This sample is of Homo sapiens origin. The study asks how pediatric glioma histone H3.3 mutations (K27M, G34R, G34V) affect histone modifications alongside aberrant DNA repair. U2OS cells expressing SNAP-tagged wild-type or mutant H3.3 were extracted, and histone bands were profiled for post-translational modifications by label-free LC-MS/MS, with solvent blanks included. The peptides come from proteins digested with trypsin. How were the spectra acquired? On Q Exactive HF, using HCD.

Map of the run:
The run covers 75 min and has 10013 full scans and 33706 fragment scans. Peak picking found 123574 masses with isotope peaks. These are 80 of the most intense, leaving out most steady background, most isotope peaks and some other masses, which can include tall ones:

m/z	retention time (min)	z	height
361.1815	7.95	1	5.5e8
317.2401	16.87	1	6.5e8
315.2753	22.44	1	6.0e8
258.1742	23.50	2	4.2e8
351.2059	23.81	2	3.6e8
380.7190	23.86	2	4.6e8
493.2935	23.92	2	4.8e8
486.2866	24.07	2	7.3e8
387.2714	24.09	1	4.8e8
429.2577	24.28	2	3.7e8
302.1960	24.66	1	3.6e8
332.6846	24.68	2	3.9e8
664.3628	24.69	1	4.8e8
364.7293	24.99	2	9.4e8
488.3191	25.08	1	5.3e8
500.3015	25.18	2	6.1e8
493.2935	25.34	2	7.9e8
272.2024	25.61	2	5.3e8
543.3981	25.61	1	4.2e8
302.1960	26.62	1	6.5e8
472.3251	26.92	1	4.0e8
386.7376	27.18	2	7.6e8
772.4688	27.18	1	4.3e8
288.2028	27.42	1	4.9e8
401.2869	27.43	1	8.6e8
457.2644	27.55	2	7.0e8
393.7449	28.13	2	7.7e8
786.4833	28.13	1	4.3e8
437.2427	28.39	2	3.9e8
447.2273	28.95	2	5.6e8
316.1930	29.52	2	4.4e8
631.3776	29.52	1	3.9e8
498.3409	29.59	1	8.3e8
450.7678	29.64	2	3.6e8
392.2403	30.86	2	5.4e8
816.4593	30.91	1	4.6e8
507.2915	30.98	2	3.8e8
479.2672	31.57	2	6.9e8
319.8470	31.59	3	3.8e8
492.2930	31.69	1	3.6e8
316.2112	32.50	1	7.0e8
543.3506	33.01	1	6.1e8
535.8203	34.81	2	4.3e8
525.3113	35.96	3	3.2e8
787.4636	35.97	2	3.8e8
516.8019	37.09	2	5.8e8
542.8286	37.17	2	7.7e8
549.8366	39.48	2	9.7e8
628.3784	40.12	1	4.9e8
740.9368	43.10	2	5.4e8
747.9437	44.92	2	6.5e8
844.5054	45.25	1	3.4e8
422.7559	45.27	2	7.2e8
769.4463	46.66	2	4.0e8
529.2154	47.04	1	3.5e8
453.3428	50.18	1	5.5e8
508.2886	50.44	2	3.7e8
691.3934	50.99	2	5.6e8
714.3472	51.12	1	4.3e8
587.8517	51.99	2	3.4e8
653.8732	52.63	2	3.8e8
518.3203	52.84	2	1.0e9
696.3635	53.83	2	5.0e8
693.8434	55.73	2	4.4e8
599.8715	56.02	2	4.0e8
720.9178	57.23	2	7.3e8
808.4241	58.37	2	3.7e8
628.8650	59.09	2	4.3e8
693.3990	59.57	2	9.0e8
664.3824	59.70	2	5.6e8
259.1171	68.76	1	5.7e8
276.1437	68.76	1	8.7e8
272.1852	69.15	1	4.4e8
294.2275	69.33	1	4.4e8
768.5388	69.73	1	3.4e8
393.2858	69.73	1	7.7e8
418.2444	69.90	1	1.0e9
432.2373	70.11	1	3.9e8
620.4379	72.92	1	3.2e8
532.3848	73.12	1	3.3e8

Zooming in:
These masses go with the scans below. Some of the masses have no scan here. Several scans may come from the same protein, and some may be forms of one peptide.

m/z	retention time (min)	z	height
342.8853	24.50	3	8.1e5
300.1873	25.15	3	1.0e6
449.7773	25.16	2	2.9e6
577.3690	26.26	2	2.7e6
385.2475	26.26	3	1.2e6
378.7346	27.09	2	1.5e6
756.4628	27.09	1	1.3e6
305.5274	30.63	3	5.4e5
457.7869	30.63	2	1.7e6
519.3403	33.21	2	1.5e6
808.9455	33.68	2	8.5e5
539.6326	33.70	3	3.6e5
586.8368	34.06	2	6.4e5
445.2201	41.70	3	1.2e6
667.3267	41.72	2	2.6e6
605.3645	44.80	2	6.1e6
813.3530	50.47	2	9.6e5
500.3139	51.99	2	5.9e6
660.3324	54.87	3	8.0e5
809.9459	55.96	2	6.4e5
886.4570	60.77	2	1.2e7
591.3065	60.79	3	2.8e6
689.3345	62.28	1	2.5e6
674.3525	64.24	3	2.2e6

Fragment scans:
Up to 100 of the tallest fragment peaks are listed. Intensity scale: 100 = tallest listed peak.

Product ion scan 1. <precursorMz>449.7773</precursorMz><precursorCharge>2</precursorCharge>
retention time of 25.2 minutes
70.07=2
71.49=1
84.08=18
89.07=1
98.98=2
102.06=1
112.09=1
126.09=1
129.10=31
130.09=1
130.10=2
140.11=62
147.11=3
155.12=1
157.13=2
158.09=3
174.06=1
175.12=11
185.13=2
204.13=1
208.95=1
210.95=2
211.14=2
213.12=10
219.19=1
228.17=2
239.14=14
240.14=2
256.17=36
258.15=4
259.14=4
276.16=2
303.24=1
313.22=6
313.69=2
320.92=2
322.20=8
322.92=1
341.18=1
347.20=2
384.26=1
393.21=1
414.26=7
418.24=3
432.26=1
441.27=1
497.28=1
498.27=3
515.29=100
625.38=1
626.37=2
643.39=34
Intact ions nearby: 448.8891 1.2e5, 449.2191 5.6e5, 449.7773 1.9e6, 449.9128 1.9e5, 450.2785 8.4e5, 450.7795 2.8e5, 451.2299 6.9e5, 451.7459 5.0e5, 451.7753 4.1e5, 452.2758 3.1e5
Best match: AK[Propionyl]KPAATR
Confidence in the match: strong, 90%
Ion assignments:
175.12	y1
347.20	y3
418.24	y4
515.29	y5
643.39	y6
322.20	y6^2
414.26	y7^2
256.17	b2
384.26	b3
158.09	y1-NH3
259.14	y2-NH3
497.28	y5-H2O
498.27	y5-NH3
625.38	y6-H2O
626.37	y6-NH3
313.69	y6-NH3^2
239.14	b2-NH3
228.17	a2
441.27	precursor-NH3^2
240.14	int. PAA
313.22	int. K[Propionyl]K
341.18	int. PAAT
70.07	immonium P
84.08	immonium K-NH3
112.09	immonium R-NH3

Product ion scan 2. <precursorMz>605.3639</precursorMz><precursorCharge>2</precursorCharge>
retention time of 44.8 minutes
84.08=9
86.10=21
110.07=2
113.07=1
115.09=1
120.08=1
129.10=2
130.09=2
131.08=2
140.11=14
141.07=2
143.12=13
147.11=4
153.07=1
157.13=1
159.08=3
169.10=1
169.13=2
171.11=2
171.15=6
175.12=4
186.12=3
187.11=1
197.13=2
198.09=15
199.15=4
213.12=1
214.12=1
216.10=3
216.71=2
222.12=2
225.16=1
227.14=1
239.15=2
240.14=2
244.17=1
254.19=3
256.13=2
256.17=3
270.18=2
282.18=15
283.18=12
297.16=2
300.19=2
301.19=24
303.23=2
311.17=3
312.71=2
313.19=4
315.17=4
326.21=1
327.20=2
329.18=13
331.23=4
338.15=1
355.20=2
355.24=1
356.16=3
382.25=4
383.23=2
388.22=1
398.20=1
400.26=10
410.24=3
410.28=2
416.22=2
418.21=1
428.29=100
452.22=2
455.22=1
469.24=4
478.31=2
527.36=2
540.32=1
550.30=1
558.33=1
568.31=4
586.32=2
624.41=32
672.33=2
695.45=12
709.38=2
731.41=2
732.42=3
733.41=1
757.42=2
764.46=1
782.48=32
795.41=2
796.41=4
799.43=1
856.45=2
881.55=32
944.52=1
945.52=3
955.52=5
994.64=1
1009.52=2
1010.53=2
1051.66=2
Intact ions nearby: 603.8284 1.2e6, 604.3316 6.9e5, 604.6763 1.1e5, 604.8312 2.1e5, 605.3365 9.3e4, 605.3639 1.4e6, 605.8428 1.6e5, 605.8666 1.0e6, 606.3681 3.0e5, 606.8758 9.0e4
Best match: GTGIVSAPVPK[Propionyl]K
Confidence in the match: strong, 90%
Ion assignments:
147.11	y1
331.23	y2
428.29	y3
527.36	y4
624.41	y5
695.45	y6
782.48	y7
881.55	y8
994.64	y9
1051.66	y10
159.08	b2
216.10	b3
329.18	b4
586.32	b7
129.10	y1-H2O
130.09	y1-NH3
383.23	y7-NH3^2
141.07	b2-H2O
198.09	b3-H2O
311.17	b4-H2O
410.24	b5-H2O
568.31	b7-H2O
131.08	a2
301.19	a4
558.33	a7
143.12	int. GI-CO
169.10	int. AP
169.13	int. PV-CO
171.11	int. GI
187.11	int. VS
197.13	int. PV
254.19	int. PK[Propionyl]-CO
256.13	int. SAP
270.18	int. GIV
282.18	int. PK[Propionyl]
300.19	int. IVS
355.20	int. VSAP
478.31	int. PVPK[Propionyl]
84.08	immonium K-NH3
86.10	immonium L/I

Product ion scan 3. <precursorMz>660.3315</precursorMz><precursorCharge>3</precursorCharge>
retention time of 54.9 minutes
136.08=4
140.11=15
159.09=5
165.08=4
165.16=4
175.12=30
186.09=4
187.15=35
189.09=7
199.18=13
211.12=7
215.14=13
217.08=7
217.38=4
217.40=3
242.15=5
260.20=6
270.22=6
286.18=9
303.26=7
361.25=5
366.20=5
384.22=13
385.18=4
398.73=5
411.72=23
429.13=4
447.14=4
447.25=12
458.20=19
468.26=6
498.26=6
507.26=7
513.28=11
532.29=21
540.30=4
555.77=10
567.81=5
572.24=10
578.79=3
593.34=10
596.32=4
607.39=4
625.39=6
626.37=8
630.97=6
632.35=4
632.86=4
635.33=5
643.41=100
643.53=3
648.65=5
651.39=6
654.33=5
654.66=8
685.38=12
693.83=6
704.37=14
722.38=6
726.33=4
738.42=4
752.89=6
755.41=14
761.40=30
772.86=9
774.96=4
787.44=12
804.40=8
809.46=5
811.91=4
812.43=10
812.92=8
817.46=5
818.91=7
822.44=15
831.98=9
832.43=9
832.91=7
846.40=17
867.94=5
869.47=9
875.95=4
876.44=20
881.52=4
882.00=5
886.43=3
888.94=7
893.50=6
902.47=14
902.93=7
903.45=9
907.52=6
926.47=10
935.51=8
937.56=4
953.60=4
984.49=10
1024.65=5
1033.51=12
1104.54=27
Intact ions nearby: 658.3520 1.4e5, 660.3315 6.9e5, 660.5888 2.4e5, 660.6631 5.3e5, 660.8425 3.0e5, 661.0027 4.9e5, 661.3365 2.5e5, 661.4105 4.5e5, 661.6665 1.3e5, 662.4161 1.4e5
Best match: ARDDNPGLRDFEASFIR
Confidence in the match: very strong, 99%
Ion assignments:
175.12	y1
593.34	y5
722.38	y6
869.47	y7
984.49	y8
704.37	y12^2
761.40	y13^2
818.91	y14^2
876.44	y15^2
458.20	b4
572.24	b5
498.26	b9^2
555.77	b10^2
693.83	b12^2
772.86	b14^2
846.40	b15^2
902.93	b16^2
752.89	y13-NH3^2
211.12	b2-NH3
654.33	precursor-H2O^3
654.66	precursor-NH3^3
532.29	int. LRDF

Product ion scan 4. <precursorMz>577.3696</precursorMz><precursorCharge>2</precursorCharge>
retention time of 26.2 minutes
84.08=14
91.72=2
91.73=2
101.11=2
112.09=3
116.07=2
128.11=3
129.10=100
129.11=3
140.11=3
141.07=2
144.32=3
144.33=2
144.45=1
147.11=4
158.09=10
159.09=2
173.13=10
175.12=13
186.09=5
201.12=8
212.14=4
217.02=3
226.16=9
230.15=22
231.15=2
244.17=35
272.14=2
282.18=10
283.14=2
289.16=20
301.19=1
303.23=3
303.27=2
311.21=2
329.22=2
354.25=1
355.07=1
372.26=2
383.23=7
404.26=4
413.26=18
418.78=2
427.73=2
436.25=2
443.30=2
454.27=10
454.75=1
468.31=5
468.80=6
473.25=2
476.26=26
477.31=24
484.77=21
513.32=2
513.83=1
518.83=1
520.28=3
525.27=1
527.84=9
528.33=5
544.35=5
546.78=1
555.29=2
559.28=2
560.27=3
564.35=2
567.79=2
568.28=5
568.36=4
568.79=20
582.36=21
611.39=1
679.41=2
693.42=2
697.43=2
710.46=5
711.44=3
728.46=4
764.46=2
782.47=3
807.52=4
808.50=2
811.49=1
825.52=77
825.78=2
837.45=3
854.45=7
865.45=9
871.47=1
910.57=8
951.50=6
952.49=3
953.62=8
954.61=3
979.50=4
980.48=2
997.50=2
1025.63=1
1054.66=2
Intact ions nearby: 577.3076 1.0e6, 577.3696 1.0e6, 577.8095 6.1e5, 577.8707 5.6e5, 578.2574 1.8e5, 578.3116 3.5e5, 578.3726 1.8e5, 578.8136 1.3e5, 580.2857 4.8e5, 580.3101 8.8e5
Best match: VTKPK[Propionyl]TAKPK
Confidence in the match: strong, 90%
Ion assignments:
147.11	y1
244.17	y2
372.26	y3
443.30	y4
544.35	y5
728.46	y6
825.52	y7
413.26	y7^2
953.62	y8
477.31	y8^2
1054.66	y9
527.84	y9^2
201.12	b2
329.22	b3
711.44	b6
782.47	b7
910.57	b8
129.10	y1-H2O
226.16	y2-H2O
710.46	y6-H2O
807.52	y7-H2O
808.50	y7-NH3
404.26	y7-H2O^2
468.31	y8-H2O^2
468.80	y8-NH3^2
518.83	y9-H2O^2
311.21	b3-H2O
693.42	b6-H2O
764.46	b7-H2O
383.23	b7-NH3^2
173.13	a2
568.36	precursor-H2O^2
301.19	int. TAK
454.27	int. PK[Propionyl]TA
582.36	int. PK[Propionyl]TAK
84.08	immonium K-NH3
101.11	immonium K

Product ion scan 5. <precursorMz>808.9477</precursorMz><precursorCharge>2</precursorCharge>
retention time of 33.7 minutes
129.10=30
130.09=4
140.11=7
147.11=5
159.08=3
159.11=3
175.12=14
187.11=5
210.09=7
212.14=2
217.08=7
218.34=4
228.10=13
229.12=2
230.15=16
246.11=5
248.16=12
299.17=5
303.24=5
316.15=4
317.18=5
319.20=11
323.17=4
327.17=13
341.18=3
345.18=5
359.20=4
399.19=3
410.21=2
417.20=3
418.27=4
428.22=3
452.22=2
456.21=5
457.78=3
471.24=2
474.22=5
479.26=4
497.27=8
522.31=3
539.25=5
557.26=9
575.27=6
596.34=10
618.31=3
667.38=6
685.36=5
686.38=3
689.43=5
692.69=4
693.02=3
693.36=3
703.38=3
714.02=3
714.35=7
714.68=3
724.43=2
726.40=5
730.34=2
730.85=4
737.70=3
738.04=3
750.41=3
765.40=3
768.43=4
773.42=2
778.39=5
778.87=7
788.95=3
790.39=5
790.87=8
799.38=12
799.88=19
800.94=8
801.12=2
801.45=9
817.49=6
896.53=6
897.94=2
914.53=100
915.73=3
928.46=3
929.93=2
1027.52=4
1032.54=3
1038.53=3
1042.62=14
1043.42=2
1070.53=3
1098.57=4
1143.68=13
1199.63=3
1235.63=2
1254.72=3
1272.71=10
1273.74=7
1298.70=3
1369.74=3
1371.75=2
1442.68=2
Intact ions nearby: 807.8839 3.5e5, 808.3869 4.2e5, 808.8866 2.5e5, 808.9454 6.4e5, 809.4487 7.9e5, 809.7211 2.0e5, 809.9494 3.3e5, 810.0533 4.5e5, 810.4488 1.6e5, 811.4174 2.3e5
Best match: ASSVETKPGASK[Propionyl]VATK
Confidence in the match: strong, 90%
Ion assignments:
147.11	y1
248.16	y2
319.20	y3
418.27	y4
689.43	y6
817.49	y8
914.53	y9
457.78	y9^2
1042.62	y10
1143.68	y11
1272.71	y12
773.42	y15^2
159.08	b2
246.11	b3
345.18	b4
474.22	b5
575.27	b6
928.46	b10
1199.63	b12
1298.70	b13
1369.74	b14
685.36	b14^2
129.10	y1-H2O
130.09	y1-NH3
230.15	y2-H2O
896.53	y9-H2O
1254.72	y12-H2O
228.10	b3-H2O
327.17	b4-H2O
456.21	b5-H2O
557.26	b6-H2O
317.18	a4
159.11	int. SV-CO
187.11	int. SV
229.12	int. VE
316.15	int. SVE
341.18	int. ETK-H2O
359.20	int. ETK
497.27	int. PGASK[Propionyl]
596.34	int. PGASK[Propionyl]V

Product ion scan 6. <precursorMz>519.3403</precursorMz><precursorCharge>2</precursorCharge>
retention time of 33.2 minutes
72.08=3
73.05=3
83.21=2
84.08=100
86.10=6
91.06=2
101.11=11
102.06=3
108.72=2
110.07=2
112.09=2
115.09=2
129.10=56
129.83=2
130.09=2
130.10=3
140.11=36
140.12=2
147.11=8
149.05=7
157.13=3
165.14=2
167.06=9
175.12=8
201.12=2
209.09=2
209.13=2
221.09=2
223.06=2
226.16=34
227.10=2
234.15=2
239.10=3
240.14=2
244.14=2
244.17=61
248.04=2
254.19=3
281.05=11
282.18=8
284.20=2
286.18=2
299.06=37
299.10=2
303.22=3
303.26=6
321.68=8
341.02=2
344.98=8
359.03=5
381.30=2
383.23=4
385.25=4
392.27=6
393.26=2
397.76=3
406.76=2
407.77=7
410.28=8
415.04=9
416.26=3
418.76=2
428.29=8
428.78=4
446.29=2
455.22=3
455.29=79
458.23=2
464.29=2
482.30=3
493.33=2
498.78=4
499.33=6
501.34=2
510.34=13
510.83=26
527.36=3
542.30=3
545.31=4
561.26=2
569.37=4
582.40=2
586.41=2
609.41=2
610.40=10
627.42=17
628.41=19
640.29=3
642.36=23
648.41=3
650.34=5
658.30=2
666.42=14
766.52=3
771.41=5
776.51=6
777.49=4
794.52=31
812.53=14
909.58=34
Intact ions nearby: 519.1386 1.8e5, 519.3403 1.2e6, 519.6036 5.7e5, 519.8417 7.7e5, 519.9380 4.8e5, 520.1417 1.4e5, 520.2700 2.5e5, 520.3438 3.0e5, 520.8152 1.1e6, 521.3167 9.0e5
Best match: KPK[Propionyl]TVK[Propionyl]PK
Confidence in the match: strong, 90%
Ion assignments:
147.11	y1
244.17	y2
428.29	y3
527.36	y4
628.41	y5
812.53	y6
406.76	y6^2
909.58	y7
455.29	y7^2
226.16	b2
410.28	b3
610.40	b5
794.52	b6
397.76	b6^2
446.29	b7^2
129.10	y1-H2O
130.09	y1-NH3
209.13	b2-NH3
392.27	b3-H2O
776.51	b6-H2O
777.49	b6-NH3
101.11	a1
582.40	a5
766.52	a6
510.34	precursor-H2O^2
510.83	precursor-NH3^2
201.12	int. TV
254.19	int. PK[Propionyl]-CO
282.18	int. PK[Propionyl]
284.20	int. VK[Propionyl]
286.18	int. K[Propionyl]T
383.23	int. PK[Propionyl]T
385.25	int. K[Propionyl]TV
482.30	int. PK[Propionyl]TV
569.37	int. K[Propionyl]TVK[Propionyl]
666.42	int. PK[Propionyl]TVK[Propionyl]
72.08	immonium V
84.08	immonium K-NH3

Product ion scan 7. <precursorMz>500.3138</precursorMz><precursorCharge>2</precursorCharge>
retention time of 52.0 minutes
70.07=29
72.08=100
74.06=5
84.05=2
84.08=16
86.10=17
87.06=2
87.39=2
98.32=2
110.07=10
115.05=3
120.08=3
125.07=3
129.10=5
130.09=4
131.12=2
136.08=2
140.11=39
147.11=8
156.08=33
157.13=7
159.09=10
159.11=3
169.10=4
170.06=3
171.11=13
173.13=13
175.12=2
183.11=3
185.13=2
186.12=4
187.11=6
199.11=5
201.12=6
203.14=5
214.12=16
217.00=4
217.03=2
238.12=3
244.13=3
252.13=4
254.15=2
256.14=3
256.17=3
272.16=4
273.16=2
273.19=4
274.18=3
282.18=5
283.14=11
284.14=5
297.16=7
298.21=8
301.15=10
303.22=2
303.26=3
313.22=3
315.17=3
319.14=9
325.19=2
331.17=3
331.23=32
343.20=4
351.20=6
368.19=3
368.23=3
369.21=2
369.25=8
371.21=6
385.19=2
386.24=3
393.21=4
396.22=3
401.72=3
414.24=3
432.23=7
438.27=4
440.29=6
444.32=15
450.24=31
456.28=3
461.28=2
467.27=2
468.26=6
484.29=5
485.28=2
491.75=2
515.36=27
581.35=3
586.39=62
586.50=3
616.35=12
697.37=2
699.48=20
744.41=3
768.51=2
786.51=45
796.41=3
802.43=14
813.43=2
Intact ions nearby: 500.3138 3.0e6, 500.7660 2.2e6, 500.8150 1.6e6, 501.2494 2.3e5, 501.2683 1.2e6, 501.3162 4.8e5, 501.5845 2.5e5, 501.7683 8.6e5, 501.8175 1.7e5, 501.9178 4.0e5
Best match: GGVSLAALK[Propionyl]K
Confidence in the match: strong, 90%
Ion assignments:
147.11	y1
331.23	y2
444.32	y3
515.36	y4
586.39	y5
699.48	y6
786.51	y7
115.05	b2
214.12	b3
301.15	b4
414.24	b5
129.10	y1-H2O
130.09	y1-NH3
313.22	y2-H2O
768.51	y7-H2O
283.14	b4-H2O
396.22	b5-H2O
467.27	b6-H2O
87.06	a2
186.12	a3
386.24	a5
157.13	int. LA-CO
159.11	int. VS-CO
169.10	int. VS-H2O
173.13	int. SL-CO
183.11	int. SL-H2O
185.13	int. LA
187.11	int. VS
201.12	int. SL
244.13	int. GVS
254.15	int. SLA-H2O
272.16	int. SLA
298.21	int. LK[Propionyl]
343.20	int. SLAA
369.25	int. ALK[Propionyl]
440.29	int. AALK[Propionyl]
72.08	immonium V
84.08	immonium K-NH3
86.10	immonium L/I

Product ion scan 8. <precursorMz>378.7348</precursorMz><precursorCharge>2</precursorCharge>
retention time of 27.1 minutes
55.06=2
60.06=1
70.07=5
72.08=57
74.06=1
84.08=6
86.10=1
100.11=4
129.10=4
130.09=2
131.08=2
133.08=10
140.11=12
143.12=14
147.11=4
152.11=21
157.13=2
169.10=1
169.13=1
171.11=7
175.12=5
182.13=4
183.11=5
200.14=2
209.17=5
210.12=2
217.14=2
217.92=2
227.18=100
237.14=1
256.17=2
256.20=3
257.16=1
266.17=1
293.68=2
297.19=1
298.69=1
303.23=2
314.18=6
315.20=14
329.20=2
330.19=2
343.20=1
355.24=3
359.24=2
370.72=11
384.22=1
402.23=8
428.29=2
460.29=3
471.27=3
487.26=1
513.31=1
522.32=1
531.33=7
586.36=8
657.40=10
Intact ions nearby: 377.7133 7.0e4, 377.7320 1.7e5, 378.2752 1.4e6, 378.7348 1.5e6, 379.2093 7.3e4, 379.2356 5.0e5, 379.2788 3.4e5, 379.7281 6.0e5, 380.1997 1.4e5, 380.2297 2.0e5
Best match: VAK[Propionyl]SPAK
Confidence in the match: strong, 90%
Ion assignments:
147.11	y1
315.20	y3
402.23	y4
586.36	y5
293.68	y5^2
657.40	y6
329.20	y6^2
171.11	b2
355.24	b3
129.10	y1-H2O
130.09	y1-NH3
200.14	y2-H2O
297.19	y3-H2O
384.22	y4-H2O
143.12	a2
343.20	int. AK[Propionyl]S
70.07	immonium P
72.08	immonium V
84.08	immonium K-NH3

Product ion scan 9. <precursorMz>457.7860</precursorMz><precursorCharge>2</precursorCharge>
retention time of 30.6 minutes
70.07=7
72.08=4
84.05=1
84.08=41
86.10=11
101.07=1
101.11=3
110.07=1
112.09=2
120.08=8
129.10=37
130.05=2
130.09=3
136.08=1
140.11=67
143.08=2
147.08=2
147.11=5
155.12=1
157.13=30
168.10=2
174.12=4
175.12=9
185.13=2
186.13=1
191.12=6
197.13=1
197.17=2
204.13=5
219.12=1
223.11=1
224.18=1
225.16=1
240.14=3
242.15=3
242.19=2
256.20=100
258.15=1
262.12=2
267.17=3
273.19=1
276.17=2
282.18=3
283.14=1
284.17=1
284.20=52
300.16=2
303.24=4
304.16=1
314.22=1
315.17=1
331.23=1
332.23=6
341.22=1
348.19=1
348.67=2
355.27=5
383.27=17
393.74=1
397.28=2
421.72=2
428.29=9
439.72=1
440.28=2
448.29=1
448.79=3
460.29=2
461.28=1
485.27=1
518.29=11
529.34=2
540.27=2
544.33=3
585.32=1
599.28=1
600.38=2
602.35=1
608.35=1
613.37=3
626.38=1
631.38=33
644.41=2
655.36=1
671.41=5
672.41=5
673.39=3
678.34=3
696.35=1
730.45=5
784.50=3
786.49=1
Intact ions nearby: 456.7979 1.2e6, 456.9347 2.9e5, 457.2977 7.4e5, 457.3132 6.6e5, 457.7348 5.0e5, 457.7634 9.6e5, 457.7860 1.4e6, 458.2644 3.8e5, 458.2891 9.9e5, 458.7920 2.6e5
Best match: K[Propionyl]VLGEKGK
Confidence in the match: strong, 90%
Ion assignments:
147.11	y1
204.13	y2
332.23	y3
461.28	y4
518.29	y5
631.38	y6
730.45	y7
284.20	b2
397.28	b3
129.10	y1-H2O
130.09	y1-NH3
186.13	y2-H2O
314.22	y3-H2O
613.37	y6-H2O
267.17	b2-NH3
157.13	a1
256.20	a2
240.14	int. EK-H2O
258.15	int. EK
300.16	int. LGE
315.17	int. GEK
72.08	immonium V
84.05	immonium E-H2O
84.08	immonium K-NH3
86.10	immonium L/I
101.11	immonium K

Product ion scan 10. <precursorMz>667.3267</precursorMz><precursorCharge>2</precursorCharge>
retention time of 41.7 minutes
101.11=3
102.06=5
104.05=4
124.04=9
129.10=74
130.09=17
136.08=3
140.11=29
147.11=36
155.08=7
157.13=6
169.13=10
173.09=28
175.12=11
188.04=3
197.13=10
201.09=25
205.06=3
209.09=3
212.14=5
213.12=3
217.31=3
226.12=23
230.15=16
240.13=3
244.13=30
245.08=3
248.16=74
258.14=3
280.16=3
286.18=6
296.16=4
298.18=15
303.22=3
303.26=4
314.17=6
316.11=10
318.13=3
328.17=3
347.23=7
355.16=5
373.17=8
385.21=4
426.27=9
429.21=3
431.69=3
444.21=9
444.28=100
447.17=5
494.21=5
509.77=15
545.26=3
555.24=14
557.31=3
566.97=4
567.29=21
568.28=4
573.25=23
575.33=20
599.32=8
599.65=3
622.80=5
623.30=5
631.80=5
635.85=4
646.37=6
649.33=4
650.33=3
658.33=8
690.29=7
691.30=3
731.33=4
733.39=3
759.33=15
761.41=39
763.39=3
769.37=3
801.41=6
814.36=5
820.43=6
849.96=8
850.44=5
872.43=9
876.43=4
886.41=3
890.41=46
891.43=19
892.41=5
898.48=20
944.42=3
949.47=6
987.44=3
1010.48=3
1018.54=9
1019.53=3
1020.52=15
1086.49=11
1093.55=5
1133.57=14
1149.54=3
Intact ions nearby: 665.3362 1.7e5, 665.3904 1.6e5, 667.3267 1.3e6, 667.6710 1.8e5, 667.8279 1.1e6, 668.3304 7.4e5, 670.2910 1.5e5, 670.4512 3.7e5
Best match: AEDKEWMPVTK
Confidence in the match: very strong, 99%
Ion assignments:
147.11	y1
248.16	y2
347.23	y3
444.28	y4
575.33	y5
761.41	y6
1018.54	y8
509.77	y8^2
1133.57	y9
567.29	y9^2
631.80	y10^2
201.09	b2
316.11	b3
444.21	b4
573.25	b5
759.33	b6
987.44	b8
494.21	b8^2
1086.49	b9
129.10	y1-H2O
130.09	y1-NH3
230.15	y2-H2O
426.27	y4-H2O
557.31	y5-H2O
872.43	y7-H2O
622.80	y10-H2O^2
623.30	y10-NH3^2
555.24	b5-H2O
173.09	a2
545.26	a5
658.33	precursor-H2O^2
169.13	int. PV-CO
197.13	int. PV
240.13	int. KE-H2O
244.13	int. DK
245.08	int. ED
258.14	int. KE
280.16	int. PVT-H2O
298.18	int. PVT
318.13	int. WM
328.17	int. MPV
355.16	int. EDK-H2O
373.17	int. EDK
429.21	int. MPVT
447.17	int. EWM
101.11	immonium K
102.06	immonium E
104.05	immonium M

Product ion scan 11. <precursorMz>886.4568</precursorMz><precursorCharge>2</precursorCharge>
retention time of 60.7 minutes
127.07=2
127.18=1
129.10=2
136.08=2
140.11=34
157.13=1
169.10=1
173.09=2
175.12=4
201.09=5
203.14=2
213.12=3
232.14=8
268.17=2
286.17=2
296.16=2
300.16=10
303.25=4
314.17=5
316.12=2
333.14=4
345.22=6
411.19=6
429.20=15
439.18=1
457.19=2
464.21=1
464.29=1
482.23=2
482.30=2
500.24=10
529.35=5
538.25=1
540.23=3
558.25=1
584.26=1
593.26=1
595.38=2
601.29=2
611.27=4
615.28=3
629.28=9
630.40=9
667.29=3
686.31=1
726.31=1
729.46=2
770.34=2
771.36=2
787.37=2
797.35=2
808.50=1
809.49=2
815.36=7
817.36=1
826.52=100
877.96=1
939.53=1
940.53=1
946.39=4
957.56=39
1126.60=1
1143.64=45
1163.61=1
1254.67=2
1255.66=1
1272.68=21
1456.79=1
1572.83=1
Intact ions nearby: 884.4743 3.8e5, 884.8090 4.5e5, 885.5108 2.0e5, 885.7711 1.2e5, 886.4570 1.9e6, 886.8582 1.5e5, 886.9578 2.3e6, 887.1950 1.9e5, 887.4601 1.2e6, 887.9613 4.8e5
Best match: AEDK[Propionyl]EWMPVTK[Propionyl]LGR
Confidence in the match: strong, 90%
Ion assignments:
175.12	y1
232.14	y2
345.22	y3
529.35	y4
630.40	y5
729.46	y6
826.52	y7
957.56	y8
1143.64	y9
1272.68	y10
201.09	b2
629.28	b5
815.36	b6
808.50	y7-H2O
809.49	y7-NH3
940.53	y8-NH3
1254.67	y10-H2O
1255.66	y10-NH3
482.23	b4-H2O
611.27	b5-H2O
797.35	b6-H2O
173.09	a2
601.29	a5
787.37	a6
268.17	int. TK[Propionyl]-H2O
286.17	int. TK[Propionyl]
296.16	int. K[Propionyl]E-H2O
300.16	int. DK[Propionyl]
314.17	int. K[Propionyl]E
411.19	int. EDK[Propionyl]-H2O
429.20	int. EDK[Propionyl]
482.30	int. PVTK[Propionyl]
558.25	int. EDK[Propionyl]E
595.38	int. PVTK[Propionyl]L
615.28	int. DK[Propionyl]EW

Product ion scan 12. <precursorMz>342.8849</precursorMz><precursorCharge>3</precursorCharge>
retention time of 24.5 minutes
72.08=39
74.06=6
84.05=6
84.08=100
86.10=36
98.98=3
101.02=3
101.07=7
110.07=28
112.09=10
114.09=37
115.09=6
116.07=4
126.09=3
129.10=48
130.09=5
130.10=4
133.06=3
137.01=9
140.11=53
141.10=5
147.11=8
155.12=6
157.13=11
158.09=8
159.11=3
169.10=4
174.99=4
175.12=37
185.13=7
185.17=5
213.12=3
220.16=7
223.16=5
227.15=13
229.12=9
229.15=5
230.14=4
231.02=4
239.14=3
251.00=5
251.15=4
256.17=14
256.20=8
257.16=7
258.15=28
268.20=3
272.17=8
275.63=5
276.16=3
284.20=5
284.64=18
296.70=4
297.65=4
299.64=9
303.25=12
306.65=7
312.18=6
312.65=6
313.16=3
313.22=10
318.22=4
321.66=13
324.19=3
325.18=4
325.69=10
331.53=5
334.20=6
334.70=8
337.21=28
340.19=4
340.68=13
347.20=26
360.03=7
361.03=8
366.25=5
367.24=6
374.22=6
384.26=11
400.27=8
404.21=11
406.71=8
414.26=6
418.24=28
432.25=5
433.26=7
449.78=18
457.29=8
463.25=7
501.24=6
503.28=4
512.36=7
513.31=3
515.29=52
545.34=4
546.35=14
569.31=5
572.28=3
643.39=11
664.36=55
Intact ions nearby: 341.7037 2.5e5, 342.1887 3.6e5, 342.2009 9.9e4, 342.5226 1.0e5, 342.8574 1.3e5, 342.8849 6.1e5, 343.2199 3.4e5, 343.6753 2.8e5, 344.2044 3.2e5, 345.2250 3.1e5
Against scan 1, the neutral mass is about 128.09 Da heavier. Shared peaks include that scan's y1, y3, y4, y5, y6 and y7^2. Shifted by that mass: scan 1's b2 to 384.26 (b3 here), b3 to 512.36 (b4 here).
Best match: KAK[Propionyl]KPAATR
Confidence in the match: moderate, 75%
Close rivals: anything else, very weak, 25%
Ion assignments:
175.12	y1
276.16	y2
347.20	y3
418.24	y4
515.29	y5
258.15	y5^2
643.39	y6
414.26	y7^2
449.78	y8^2
384.26	b3
512.36	b4
158.09	y1-NH3
366.25	b3-H2O
367.24	b3-NH3
296.70	b5-NH3^2
337.21	precursor-NH3^3
74.06	immonium T
84.08	immonium K-NH3
112.09	immonium R-NH3

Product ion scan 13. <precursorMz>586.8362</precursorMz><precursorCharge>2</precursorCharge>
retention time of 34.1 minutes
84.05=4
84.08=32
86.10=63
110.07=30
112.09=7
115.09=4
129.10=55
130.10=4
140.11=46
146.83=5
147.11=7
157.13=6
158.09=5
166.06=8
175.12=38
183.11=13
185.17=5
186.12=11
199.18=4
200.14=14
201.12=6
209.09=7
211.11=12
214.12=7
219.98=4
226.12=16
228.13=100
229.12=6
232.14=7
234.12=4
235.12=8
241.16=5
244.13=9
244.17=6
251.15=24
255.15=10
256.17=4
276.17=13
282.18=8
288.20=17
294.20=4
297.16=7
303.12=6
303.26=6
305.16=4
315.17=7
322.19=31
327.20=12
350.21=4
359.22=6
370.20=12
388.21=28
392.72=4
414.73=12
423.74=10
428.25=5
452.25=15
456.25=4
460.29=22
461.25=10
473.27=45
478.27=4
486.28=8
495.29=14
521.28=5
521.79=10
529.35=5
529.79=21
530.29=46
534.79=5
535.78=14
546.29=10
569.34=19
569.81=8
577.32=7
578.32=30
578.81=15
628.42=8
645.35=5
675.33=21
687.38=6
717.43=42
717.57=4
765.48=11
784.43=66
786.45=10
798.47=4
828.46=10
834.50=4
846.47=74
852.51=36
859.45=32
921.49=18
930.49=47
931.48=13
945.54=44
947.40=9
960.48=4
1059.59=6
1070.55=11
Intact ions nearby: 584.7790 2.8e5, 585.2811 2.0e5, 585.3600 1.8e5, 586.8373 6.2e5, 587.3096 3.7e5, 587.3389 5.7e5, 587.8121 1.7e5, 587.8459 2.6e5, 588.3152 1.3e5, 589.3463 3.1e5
Best match: LNVEEKK[Propionyl]TR
Confidence in the match: strong, 85%
Close rivals: anything else, very weak, 15%
Ion assignments:
175.12	y1
276.17	y2
460.29	y3
717.43	y5
359.22	y5^2
846.47	y6
423.74	y6^2
945.54	y7
473.27	y7^2
1059.59	y8
530.29	y8^2
228.13	b2
327.20	b3
456.25	b4
158.09	y1-NH3
350.21	y5-H2O^2
828.46	y6-H2O
414.73	y6-H2O^2
521.28	y8-H2O^2
521.79	y8-NH3^2
211.11	b2-NH3
200.14	a2
428.25	a4
578.32	precursor-NH3^2
84.05	immonium E-H2O
84.08	immonium K-NH3
86.10	immonium L/I
112.09	immonium R-NH3

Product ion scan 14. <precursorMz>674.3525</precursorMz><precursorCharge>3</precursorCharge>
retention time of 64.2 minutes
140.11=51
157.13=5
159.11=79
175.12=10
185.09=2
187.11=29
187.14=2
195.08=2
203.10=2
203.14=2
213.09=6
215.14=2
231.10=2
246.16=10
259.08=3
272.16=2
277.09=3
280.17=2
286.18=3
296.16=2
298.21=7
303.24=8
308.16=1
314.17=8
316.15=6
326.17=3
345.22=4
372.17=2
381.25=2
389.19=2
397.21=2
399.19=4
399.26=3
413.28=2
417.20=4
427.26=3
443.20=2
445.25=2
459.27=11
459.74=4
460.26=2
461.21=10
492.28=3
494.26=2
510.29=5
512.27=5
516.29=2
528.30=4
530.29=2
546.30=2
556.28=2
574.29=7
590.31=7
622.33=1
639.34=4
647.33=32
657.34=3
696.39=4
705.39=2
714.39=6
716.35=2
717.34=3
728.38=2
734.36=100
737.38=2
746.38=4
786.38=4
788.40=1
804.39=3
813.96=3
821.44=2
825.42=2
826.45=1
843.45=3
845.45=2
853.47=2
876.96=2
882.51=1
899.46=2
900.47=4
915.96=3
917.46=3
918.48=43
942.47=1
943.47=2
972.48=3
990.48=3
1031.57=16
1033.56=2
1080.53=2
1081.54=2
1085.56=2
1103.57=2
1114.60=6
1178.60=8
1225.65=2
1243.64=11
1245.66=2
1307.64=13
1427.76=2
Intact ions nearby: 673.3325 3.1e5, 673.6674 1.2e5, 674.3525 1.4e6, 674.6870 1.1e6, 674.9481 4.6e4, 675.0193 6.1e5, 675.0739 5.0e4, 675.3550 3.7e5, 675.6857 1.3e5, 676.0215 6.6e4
Best match: SVETLK[Propionyl]EM[Oxidation]IK[Propionyl]SGMNVAR
Confidence in the match: strong, 90%
Ion assignments:
175.12	y1
246.16	y2
345.22	y3
459.27	y4
590.31	y5
647.33	y6
734.36	y7
918.48	y8
459.74	y8^2
1031.57	y9
516.29	y9^2
1178.60	y10
1307.64	y11
746.38	y12^2
187.11	b2
316.15	b3
417.20	b4
530.29	b5
843.45	b7
990.48	b8
1103.57	b9
716.35	y7-H2O
717.34	y7-NH3
900.47	y8-H2O
1114.60	y10-CH4SO
1243.64	y11-CH4SO
1427.76	y12-CH4SO
714.39	y12-CH4SO^2
737.38	y12-H2O^2
399.19	b4-H2O
512.27	b5-H2O
696.39	b6-H2O
972.48	b8-H2O
1085.56	b9-H2O
159.11	a2
187.14	int. TL-CO
203.10	int. ET-CO
213.09	int. ET-H2O
215.14	int. TL
231.10	int. ET
259.08	int. EM[Oxidation]-H2O
272.16	int. K[Propionyl]S
277.09	int. EM[Oxidation]
286.18	int. K[Propionyl]E-CO
296.16	int. K[Propionyl]E-H2O
298.21	int. LK[Propionyl]
314.17	int. K[Propionyl]E
381.25	int. TLK[Propionyl]-H2O
399.26	int. TLK[Propionyl]
427.26	int. LK[Propionyl]E
445.25	int. M[Oxidation]IK[Propionyl]
461.21	int. K[Propionyl]EM[Oxidation]
528.30	int. ETLK[Propionyl]
574.29	int. LK[Propionyl]EM[Oxidation]

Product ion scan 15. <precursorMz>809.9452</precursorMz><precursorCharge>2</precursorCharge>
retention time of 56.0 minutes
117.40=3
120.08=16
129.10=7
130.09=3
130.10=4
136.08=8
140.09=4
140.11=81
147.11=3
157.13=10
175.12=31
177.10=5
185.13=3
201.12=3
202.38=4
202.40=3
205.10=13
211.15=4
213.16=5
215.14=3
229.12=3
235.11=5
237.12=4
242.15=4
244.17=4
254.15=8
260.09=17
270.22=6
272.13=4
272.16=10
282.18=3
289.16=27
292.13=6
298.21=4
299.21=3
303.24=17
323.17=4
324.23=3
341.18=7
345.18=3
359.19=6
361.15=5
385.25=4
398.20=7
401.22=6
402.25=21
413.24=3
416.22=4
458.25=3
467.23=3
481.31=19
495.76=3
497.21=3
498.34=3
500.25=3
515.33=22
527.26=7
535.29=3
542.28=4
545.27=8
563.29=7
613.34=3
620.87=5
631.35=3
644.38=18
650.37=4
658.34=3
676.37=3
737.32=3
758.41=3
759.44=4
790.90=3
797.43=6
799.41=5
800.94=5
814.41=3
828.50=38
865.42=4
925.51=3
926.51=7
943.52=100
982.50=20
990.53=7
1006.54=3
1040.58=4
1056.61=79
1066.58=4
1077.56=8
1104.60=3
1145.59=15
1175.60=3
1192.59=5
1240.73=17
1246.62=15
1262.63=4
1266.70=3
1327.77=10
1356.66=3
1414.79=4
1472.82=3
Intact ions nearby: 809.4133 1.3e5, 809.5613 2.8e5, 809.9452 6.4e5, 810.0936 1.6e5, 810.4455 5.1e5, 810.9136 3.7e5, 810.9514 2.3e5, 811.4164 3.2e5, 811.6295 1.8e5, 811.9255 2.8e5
Best match: FGSSK[Propionyl]IDK[Propionyl]ELINR
Confidence in the match: strong, 90%
Ion assignments:
175.12	y1
289.16	y2
402.25	y3
515.33	y4
644.38	y5
828.50	y6
943.52	y7
1056.61	y8
1240.73	y9
620.87	y9^2
1327.77	y10
1414.79	y11
205.10	b2
292.13	b3
563.29	b5
676.37	b6
272.13	y2-NH3
925.51	y7-H2O
926.51	y7-NH3
361.15	b4-H2O
545.27	b5-H2O
177.10	a2
535.29	a5
800.94	precursor-H2O^2
201.12	int. ID-CO
229.12	int. ID
244.17	int. SK[Propionyl]-CO
254.15	int. SK[Propionyl]-H2O
270.22	int. K[Propionyl]I-CO
272.16	int. SK[Propionyl]
298.21	int. K[Propionyl]I
341.18	int. SSK[Propionyl]-H2O
359.19	int. SSK[Propionyl]
385.25	int. SK[Propionyl]I
413.24	int. K[Propionyl]ID
416.22	int. GSSK[Propionyl]
542.28	int. IDK[Propionyl]E
120.08	immonium F

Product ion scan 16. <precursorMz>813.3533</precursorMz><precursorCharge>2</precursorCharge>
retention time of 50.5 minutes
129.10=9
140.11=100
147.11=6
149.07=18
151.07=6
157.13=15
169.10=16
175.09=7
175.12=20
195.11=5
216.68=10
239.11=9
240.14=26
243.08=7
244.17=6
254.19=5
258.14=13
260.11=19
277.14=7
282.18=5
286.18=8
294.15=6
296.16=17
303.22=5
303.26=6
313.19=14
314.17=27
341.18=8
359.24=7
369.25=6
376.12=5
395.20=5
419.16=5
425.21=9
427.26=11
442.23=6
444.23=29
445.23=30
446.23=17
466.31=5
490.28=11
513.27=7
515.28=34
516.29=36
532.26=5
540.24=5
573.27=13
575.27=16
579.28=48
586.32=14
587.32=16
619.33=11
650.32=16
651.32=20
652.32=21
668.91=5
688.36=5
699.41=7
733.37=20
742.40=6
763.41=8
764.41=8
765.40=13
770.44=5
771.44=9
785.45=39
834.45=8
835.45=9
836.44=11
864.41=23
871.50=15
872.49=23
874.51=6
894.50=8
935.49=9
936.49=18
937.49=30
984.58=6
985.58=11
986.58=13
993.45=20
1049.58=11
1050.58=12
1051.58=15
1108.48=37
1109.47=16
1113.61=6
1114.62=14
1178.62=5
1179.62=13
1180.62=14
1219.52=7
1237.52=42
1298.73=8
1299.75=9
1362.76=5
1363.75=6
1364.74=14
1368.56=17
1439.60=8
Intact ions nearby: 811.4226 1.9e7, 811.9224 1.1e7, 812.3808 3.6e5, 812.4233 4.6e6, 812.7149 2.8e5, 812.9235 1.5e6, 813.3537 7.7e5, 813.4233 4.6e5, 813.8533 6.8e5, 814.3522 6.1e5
Best match: VSAMEDEMNEMK[Propionyl]R
Confidence in the match: strong, 90%
Ion assignments:
175.12	y1
359.24	y2
490.28	y3
619.33	y4
733.37	y5
864.41	y6
993.45	y7
1108.48	y8
1237.52	y9
1368.56	y10
1439.60	y11
258.14	b3
1219.52	y9-H2O
169.10	b2-H2O
240.14	b3-H2O

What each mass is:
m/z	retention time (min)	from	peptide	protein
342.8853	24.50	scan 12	KAK[Propionyl]KPAATR (uncertain)	H1-1, if the peptide is right
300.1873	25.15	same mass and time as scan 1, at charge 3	AK[Propionyl]KPAATR	H1-1
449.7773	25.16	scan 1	AK[Propionyl]KPAATR	H1-1
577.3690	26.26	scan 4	VTKPK[Propionyl]TAKPK	H1-1
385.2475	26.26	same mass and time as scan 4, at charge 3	VTKPK[Propionyl]TAKPK	H1-1
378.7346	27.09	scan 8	VAK[Propionyl]SPAK	H1-1
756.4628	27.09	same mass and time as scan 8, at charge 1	VAK[Propionyl]SPAK	H1-1
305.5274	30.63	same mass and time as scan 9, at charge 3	K[Propionyl]VLGEKGK	PKM
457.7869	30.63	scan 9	K[Propionyl]VLGEKGK	PKM
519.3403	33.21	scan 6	KPK[Propionyl]TVK[Propionyl]PK	H1-1
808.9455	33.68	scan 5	ASSVETKPGASK[Propionyl]VATK	H1-1
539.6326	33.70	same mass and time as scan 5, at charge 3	ASSVETKPGASK[Propionyl]VATK	H1-1
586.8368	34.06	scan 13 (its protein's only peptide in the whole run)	LNVEEKK[Propionyl]TR	G3BP1 (or a close relative) (rests on one peptide)
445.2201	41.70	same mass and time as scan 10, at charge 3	AEDKEWMPVTK	RPS2
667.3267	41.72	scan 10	AEDKEWMPVTK	RPS2
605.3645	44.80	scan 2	GTGIVSAPVPK[Propionyl]K	RPS2
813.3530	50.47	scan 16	VSAMEDEMNEMK[Propionyl]R	L1RE1
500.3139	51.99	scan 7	GGVSLAALK[Propionyl]K	H1-1
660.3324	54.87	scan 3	ARDDNPGLRDFEASFIR	RCL1
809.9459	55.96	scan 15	FGSSK[Propionyl]IDK[Propionyl]ELINR	WARS1
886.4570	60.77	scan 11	AEDK[Propionyl]EWMPVTK[Propionyl]LGR	RPS2
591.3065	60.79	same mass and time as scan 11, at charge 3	AEDK[Propionyl]EWMPVTK[Propionyl]LGR	RPS2
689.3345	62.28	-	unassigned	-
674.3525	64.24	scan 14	SVETLK[Propionyl]EM[Oxidation]IK[Propionyl]SGMNVAR	PKM

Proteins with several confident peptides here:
- Scans 1, 4, 5, 6, 7 and 8: 6 peptides of Histone H1.1 (H1-1, Q02539). These scans cover residues 58-67, 114-129, 156-163, 171-178, 180-186 and 199-208 of its 215 residues. Scan 12 may belong here too.
- Scans 2, 10 and 11: 3 peptides of Small ribosomal subunit protein uS5 (RPS2, P15880). These scans cover residues 55-68 and 201-212 of its 293 residues.
- Scans 9 and 14: 2 peptides of Pyruvate kinase PKM (PKM, P14618). These scans cover residues 57-73 and 256-263 of its 531 residues.